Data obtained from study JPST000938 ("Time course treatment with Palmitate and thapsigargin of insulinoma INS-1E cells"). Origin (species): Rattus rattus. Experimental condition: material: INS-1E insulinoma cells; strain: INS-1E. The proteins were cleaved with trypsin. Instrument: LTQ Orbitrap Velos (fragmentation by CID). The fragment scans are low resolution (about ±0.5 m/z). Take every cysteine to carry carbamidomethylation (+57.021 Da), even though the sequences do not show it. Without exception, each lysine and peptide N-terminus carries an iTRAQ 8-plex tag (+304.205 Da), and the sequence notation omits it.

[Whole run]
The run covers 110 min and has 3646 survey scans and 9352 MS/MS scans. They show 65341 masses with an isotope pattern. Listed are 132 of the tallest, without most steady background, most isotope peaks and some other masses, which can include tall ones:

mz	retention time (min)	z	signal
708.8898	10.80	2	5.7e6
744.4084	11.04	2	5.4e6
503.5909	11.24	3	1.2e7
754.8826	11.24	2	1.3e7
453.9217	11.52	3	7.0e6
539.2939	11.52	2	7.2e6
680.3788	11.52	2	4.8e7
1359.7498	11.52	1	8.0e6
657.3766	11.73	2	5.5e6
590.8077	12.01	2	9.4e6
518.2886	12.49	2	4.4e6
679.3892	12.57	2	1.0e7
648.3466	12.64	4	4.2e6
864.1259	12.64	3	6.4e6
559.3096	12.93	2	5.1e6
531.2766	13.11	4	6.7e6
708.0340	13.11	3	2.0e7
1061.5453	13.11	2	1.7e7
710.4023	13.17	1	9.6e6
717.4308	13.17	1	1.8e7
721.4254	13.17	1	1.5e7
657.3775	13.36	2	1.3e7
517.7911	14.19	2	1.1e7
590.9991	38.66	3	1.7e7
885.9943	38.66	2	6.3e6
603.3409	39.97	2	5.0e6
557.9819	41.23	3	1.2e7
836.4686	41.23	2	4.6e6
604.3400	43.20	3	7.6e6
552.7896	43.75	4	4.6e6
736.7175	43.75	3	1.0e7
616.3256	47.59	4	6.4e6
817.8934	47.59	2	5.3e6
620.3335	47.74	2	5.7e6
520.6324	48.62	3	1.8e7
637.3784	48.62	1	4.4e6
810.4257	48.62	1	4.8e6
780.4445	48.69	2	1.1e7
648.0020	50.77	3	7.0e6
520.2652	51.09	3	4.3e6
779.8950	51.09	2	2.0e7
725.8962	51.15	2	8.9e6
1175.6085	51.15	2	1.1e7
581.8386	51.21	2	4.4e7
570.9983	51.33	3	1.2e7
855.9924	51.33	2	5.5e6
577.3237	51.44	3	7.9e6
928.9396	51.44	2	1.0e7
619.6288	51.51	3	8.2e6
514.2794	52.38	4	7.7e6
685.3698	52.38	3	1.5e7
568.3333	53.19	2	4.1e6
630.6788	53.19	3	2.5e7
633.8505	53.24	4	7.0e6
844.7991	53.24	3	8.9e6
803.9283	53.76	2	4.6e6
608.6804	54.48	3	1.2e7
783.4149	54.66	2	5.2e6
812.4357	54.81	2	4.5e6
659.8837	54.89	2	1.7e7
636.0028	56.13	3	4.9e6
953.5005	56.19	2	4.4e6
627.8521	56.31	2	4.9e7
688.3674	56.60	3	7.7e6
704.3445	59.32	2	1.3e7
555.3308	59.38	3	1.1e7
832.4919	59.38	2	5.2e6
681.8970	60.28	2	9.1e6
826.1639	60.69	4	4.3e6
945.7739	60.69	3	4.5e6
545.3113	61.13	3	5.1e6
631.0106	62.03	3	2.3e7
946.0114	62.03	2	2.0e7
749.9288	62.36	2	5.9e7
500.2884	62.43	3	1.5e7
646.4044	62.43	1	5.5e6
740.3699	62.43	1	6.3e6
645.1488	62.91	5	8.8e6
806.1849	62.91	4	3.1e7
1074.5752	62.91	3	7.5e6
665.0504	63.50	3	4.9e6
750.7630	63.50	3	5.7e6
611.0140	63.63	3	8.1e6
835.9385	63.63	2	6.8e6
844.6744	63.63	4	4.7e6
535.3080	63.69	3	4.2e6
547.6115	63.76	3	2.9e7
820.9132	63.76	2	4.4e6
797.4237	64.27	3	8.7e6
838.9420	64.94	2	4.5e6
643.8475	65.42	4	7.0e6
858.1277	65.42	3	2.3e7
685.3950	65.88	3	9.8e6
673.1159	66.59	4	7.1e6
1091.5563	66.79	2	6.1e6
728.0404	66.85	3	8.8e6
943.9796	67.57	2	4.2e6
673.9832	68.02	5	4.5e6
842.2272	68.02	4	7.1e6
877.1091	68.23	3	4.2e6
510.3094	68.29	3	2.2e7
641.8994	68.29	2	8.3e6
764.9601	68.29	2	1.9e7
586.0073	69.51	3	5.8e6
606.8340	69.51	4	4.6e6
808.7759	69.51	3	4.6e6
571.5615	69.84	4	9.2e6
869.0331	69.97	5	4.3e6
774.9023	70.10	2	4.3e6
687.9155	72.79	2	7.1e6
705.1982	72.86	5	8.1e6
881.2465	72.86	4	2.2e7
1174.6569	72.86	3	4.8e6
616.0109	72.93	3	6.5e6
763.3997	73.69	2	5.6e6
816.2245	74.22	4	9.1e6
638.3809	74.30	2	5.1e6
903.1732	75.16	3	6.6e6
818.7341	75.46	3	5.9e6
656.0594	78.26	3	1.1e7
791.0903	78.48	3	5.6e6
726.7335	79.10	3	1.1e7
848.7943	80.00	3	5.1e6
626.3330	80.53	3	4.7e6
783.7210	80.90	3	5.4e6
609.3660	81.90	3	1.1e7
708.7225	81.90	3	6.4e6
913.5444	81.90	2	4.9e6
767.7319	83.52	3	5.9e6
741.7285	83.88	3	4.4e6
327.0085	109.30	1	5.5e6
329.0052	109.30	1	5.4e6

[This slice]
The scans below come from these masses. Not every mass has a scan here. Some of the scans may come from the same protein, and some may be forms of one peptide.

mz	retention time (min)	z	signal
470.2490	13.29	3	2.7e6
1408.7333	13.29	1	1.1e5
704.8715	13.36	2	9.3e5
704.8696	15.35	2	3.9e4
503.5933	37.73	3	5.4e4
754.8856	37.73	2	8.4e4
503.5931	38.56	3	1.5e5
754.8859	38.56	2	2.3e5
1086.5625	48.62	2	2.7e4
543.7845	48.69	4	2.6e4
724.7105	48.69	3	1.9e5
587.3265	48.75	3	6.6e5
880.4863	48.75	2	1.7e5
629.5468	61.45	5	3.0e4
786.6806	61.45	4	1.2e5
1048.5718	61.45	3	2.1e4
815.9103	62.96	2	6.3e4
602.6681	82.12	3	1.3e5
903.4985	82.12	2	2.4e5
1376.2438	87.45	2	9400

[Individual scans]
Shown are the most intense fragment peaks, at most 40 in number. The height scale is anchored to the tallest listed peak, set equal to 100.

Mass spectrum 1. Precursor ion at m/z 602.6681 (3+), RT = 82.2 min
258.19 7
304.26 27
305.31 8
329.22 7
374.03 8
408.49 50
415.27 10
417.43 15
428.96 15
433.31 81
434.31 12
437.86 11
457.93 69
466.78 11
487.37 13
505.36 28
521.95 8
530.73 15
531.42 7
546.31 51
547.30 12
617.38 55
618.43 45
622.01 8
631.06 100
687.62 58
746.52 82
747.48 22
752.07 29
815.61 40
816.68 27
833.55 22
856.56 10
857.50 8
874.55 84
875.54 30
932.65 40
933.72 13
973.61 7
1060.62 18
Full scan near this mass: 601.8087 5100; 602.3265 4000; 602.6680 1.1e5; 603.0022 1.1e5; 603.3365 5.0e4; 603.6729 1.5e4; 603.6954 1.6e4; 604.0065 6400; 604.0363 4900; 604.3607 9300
Proposed peptides:
- SLLQSVQEALEER - 0.99
Peak annotations: 304.26 [y2]; 374.03 [y6++ or b4++]; 415.27 [y3-H2O]; 417.43 [b5++]; 428.96 [y7-H2O++]; 433.31 [y3]; 434.31 [y3 isotope]; 437.86 [y7++]; 457.93 [b6-H2O++]; 466.78 [b6++]; 487.37 [y8++ or b2-H2O]; 505.36 [b2]; 530.73 [y9++ or b7++]; 546.31 [y4]; 547.30 [y4 isotope]; 617.38 [y5]; 622.01 [b9-H2O++]; 631.06 [b9++]; 687.62 [b10++]; 746.52 [b4 or y6]; 752.07 [b11++]; 815.61 [b5-H2O]; 833.55 [b5]; 874.55 [y7]; 875.54 [y7 isotope]; 932.65 [b6]; 933.72 [b6 isotope]; 973.61 [y8]; 1060.62 [y9]

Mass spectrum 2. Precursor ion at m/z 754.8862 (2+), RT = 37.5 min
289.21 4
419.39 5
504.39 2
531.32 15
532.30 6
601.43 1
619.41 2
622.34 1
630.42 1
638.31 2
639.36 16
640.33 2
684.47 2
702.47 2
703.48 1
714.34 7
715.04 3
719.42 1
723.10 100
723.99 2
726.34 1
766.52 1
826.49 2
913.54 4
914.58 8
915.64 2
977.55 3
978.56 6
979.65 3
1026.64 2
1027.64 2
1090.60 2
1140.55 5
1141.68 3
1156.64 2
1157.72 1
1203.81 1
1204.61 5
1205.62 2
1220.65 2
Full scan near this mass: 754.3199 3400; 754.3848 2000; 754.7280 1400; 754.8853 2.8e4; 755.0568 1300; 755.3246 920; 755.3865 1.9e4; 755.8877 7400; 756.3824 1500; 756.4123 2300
Proposed peptides:
- NLSM(+15.99)PDLENR - 0.99
Peak annotations: 289.21 [y2]; 419.39 [b1]; 504.39 [a2]; 531.32 [y4]; 601.43 [b3-H2O]; 619.41 [b3]; 977.55 [y8]; 978.56 [b6]; 979.65 [b6 isotope]; 1220.65 [b8]

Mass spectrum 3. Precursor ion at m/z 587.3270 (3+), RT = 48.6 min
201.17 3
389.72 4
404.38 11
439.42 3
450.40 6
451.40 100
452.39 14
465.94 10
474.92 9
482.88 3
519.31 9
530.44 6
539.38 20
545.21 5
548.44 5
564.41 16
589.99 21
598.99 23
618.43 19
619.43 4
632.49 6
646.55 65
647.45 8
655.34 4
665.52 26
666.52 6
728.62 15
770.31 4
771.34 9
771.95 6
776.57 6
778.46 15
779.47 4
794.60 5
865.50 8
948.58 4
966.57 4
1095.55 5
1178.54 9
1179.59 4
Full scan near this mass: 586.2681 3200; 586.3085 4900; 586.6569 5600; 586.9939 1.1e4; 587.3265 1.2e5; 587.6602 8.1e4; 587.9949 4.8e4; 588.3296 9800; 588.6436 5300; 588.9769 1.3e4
Proposed peptides:
- VDVCSTETLK - 0.99
Peak annotations: 389.72 [b4++]; 404.38 [b1]; 439.42 [y5-H2O++]; 451.40 [y1]; 452.39 [y1 isotope]; 474.92 [b6-H2O++]; 482.88 [y6-H2O++]; 519.31 [b2]; 539.38 [b7-H2O++]; 548.44 [b7++]; 564.41 [y2]; 589.99 [b8-H2O++]; 598.99 [b8++]; 618.43 [b3]; 619.43 [b3 isotope]; 646.55 [b9-H2O++]; 655.34 [b9++]; 665.52 [y3]; 666.52 [y3 isotope]; 776.57 [y4-H2O]; 778.46 [b4]; 779.47 [b4 isotope]; 794.60 [y4]; 865.50 [b5]; 948.58 [b6-H2O]; 966.57 [b6]; 1095.55 [b7]; 1178.54 [b8-H2O]; 1179.59 [b8-H2O isotope]

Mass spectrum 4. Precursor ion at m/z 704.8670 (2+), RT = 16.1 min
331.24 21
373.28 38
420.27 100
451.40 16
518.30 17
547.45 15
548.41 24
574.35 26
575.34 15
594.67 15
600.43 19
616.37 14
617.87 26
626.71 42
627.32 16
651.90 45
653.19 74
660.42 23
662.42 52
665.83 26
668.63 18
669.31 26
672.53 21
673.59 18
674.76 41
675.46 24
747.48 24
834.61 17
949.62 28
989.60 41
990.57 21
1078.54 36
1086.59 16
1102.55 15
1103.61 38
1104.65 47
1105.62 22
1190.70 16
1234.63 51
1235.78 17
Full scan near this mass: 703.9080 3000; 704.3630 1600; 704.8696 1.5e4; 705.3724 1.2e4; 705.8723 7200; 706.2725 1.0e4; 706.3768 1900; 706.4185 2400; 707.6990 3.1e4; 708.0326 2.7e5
Proposed peptides:
- DLESAEERR - 0.99
Peak annotations: 331.24 [y2]; 420.27 [b1]; 617.87 [b8++]; 660.42 [y5]; 662.42 [b3]; 747.48 [y6]; 949.62 [b6]; 989.60 [y8]; 990.57 [y8 isotope]; 1078.54 [b7]; 1234.63 [b8]; 1235.78 [b8 isotope]

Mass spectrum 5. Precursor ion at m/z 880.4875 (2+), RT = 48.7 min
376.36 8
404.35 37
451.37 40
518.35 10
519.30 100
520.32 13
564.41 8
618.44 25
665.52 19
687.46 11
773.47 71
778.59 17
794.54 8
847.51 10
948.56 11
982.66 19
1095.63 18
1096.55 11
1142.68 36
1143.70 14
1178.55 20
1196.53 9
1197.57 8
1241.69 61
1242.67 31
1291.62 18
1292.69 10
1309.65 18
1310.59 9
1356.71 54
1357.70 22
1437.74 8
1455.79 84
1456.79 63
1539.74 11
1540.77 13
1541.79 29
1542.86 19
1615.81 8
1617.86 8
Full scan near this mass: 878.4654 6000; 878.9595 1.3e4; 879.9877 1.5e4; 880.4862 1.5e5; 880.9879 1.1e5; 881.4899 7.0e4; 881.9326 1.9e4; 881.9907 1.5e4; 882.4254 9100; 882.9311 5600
Same neutral mass as scan 3, in a different charge state and at about the same time. The peaks in common include that scan's b2, b3, b4, b7, y1, y2, y3 and y4.
Proposed peptides:
- VDVCSTETLK - 0.99
Peak annotations: 376.36 [a1]; 404.35 [b1]; 451.37 [y1]; 519.30 [b2]; 520.32 [b2 isotope]; 564.41 [y2]; 618.44 [b3]; 665.52 [y3]; 778.59 [b4]; 794.54 [y4]; 847.51 [b5-H2O]; 948.56 [b6-H2O]; 982.66 [y6]; 1095.63 [b7]; 1096.55 [b7 isotope]; 1142.68 [y7]; 1143.70 [y7 isotope]; 1178.55 [b8-H2O]; 1196.53 [b8]; 1197.57 [b8 isotope]; 1241.69 [y8]; 1242.67 [y8 isotope]; 1291.62 [b9-H2O]; 1292.69 [b9-H2O isotope]; 1309.65 [b9]; 1310.59 [b9 isotope]; 1356.71 [y9]; 1357.70 [y9 isotope]

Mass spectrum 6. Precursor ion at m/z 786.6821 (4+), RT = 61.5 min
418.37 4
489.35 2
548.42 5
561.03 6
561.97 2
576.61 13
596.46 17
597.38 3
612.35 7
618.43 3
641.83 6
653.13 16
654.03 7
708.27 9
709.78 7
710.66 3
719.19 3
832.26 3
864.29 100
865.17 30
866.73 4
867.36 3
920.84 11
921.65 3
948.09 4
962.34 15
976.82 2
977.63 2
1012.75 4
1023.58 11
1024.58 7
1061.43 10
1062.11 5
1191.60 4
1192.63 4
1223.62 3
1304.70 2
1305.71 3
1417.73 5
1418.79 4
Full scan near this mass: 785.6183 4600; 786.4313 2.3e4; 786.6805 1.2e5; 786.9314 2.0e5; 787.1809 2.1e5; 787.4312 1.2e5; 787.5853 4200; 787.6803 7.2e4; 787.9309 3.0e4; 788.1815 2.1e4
Proposed peptides:
- LAEM(+15.99)EEPALLPGENIKDM(+15.99)AK - 0.90
Peak annotations: 418.37 [b1]; 489.35 [b2]; 576.61 [y10+++]; 596.46 [b8++]; 618.43 [b3]; 653.13 [b9++]; 864.29 [y10++]; 920.84 [y11++]; 1012.75 [y13++]; 1023.58 [b6]; 1024.58 [b6 isotope]; 1061.43 [y14++]; 1191.60 [b8]; 1304.70 [b9]; 1417.73 [b10]; 1418.79 [b10 isotope]

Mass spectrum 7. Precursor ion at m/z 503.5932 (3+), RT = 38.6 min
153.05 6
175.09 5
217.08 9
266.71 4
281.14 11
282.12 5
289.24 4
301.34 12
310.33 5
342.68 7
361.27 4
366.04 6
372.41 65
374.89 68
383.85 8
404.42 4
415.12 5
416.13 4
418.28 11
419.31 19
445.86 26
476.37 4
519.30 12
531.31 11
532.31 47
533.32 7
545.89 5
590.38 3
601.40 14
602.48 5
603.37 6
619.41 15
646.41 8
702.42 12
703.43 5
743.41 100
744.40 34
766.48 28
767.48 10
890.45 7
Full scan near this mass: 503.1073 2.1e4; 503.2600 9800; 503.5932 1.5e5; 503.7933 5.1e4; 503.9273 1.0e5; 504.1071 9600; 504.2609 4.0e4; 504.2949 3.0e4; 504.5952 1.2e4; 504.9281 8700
Same neutral mass as scan 2, in a different charge state. The peaks in common include scan 2's b1, b3, y2 and y4.
Proposed peptides:
- NLSM(+15.99)PDLENR - 0.99
Peak annotations: 175.09 [y1]; 289.24 [y2]; 372.41 [y6++]; 418.28 [y3]; 419.31 [b1]; 445.86 [y7++]; 531.31 [y4]; 532.31 [b2]; 533.32 [b2 isotope]; 545.89 [y9++]; 601.40 [b3-H2O]; 619.41 [b3]; 646.41 [y5]; 743.41 [y6]; 744.40 [y6 isotope]; 766.48 [b4]; 767.48 [b4 isotope]; 890.45 [y7]

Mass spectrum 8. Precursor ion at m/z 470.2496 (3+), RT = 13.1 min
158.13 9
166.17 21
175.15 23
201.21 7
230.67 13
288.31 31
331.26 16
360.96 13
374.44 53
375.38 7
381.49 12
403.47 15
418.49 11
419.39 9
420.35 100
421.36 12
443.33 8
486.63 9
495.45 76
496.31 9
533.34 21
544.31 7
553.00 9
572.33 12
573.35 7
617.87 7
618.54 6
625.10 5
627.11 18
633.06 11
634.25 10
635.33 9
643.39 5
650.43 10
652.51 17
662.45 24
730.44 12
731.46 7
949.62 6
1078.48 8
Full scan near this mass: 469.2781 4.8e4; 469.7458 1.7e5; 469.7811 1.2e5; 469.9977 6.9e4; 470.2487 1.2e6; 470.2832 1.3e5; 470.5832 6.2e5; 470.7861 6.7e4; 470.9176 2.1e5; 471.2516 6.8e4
The same neutral mass as scan 4, at another charge, but 3 min earlier. Shared peaks include scan 4's b1, b3, b6, b7, b8++ and y2.
Proposed peptides:
- DLESAEERR - 0.99
Peak annotations: 158.13 [y1-NH3]; 166.17 [y2++]; 175.15 [y1]; 230.67 [y3++]; 331.26 [y2]; 374.44 [y6++]; 420.35 [b1]; 421.36 [b1 isotope]; 443.33 [y3-NH3]; 495.45 [y8++]; 533.34 [b2]; 572.33 [y4-NH3]; 617.87 [b8++]; 643.39 [y5-NH3]; 662.45 [b3]; 949.62 [b6]; 1078.48 [b7]

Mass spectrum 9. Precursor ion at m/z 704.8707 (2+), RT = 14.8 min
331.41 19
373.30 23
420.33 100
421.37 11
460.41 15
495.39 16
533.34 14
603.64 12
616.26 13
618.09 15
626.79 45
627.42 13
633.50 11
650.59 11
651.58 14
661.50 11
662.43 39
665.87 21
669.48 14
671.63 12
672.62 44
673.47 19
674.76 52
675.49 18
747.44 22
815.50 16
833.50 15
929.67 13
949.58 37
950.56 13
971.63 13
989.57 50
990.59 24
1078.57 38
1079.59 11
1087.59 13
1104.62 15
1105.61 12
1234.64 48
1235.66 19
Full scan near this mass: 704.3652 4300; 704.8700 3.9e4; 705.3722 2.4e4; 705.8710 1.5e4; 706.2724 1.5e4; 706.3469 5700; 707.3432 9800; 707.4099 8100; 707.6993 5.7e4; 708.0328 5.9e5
Same neutral mass as scan 8, in a different charge state, but 2 min later. The peaks in common include scan 8's b1, b2, b3, b6, b7, b8++, y2 and y8++.
Proposed peptides:
- DLESAEERR - 0.98
Peak annotations: 331.41 [y2]; 420.33 [b1]; 421.37 [b1 isotope]; 460.41 [y3]; 495.39 [y8++]; 533.34 [b2]; 618.09 [b8++]; 662.43 [b3]; 747.44 [y6]; 949.58 [b6]; 950.56 [b6 isotope]; 971.63 [y8-H2O]; 989.57 [y8]; 990.59 [y8 isotope]; 1078.57 [b7]; 1079.59 [b7 isotope]; 1234.64 [b8]; 1235.66 [b8 isotope]

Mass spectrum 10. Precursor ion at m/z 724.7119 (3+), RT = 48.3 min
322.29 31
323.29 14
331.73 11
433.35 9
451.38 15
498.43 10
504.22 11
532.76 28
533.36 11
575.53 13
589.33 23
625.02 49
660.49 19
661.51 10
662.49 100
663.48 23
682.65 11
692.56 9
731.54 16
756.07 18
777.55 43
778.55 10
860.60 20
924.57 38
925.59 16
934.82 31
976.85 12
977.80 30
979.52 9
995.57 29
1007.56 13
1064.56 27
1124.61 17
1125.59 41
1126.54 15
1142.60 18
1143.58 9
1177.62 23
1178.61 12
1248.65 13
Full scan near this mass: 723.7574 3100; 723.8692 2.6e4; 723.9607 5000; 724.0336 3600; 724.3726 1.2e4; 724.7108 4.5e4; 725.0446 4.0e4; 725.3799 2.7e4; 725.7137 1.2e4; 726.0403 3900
Proposed peptides:
- QNLAEM(+15.99)GLAM(+15.99)DPNK - 0.99
Peak annotations: 331.73 [y3++]; 433.35 [b1]; 451.38 [y1]; 498.43 [y6++]; 532.76 [b7++]; 589.33 [b8++]; 625.02 [b9++]; 660.49 [b3]; 661.51 [b3 isotope]; 662.49 [y3]; 663.48 [y3 isotope]; 731.54 [b4]; 756.07 [b11++]; 777.55 [y4]; 778.55 [y4 isotope]; 860.60 [b5]; 924.57 [y5]; 925.59 [y5 isotope]; 995.57 [y6]; 1007.56 [b6]; 1064.56 [b7]; 1177.62 [b8]; 1178.61 [b8 isotope]; 1248.65 [b9]

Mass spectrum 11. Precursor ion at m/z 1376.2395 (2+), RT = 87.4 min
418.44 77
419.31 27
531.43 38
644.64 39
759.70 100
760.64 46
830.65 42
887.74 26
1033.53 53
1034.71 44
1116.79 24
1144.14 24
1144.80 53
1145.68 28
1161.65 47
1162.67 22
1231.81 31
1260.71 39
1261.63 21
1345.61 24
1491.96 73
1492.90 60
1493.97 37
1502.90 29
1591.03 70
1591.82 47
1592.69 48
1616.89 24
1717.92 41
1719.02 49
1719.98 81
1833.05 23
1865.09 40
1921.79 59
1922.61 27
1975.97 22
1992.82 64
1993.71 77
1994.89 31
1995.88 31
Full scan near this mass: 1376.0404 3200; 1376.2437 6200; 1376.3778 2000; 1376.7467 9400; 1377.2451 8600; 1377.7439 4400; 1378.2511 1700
Proposed peptides: unknown

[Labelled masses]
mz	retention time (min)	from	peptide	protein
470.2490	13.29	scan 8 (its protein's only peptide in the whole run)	DLESAEERR	Psmd3 (rests on one peptide)
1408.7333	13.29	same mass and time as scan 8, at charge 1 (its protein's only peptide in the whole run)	DLESAEERR	Psmd3 (rests on one peptide)
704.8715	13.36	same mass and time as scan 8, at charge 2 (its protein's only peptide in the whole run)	DLESAEERR	Psmd3 (rests on one peptide)
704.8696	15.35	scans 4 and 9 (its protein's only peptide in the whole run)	DLESAEERR	Psmd3 (rests on one peptide)
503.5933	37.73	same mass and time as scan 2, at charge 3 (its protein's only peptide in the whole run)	NLSM(+15.99)PDLENR	Sntb2 (rests on one peptide)
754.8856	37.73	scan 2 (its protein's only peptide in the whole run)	NLSM(+15.99)PDLENR	Sntb2 (rests on one peptide)
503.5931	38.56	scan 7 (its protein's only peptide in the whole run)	NLSM(+15.99)PDLENR	Sntb2 (rests on one peptide)
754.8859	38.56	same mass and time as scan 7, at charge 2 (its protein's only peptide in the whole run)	NLSM(+15.99)PDLENR	Sntb2 (rests on one peptide)
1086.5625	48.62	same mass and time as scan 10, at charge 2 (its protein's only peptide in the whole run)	QNLAEM(+15.99)GLAM(+15.99)DPNK	Nop16 (rests on one peptide)
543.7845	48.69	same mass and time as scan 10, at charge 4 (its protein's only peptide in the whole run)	QNLAEM(+15.99)GLAM(+15.99)DPNK	Nop16 (rests on one peptide)
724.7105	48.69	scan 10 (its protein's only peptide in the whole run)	QNLAEM(+15.99)GLAM(+15.99)DPNK	Nop16 (rests on one peptide)
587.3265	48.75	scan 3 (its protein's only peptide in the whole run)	VDVCSTETLK	Rprd2 (rests on one peptide)
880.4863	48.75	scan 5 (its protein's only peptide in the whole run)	VDVCSTETLK	Rprd2 (rests on one peptide)
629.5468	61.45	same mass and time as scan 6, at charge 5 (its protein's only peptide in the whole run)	LAEM(+15.99)EEPALLPGENIKDM(+15.99)AK	Mtmr2 (rests on one peptide)
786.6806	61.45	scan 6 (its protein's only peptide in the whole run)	LAEM(+15.99)EEPALLPGENIKDM(+15.99)AK	Mtmr2 (rests on one peptide)
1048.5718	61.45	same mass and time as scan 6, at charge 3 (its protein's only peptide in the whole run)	LAEM(+15.99)EEPALLPGENIKDM(+15.99)AK	Mtmr2 (rests on one peptide)
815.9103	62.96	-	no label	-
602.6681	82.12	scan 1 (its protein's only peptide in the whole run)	SLLQSVQEALEER	Map4k2 (rests on one peptide)
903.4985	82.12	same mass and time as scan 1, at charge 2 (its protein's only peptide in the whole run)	SLLQSVQEALEER	Map4k2 (rests on one peptide)
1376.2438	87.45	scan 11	no label	-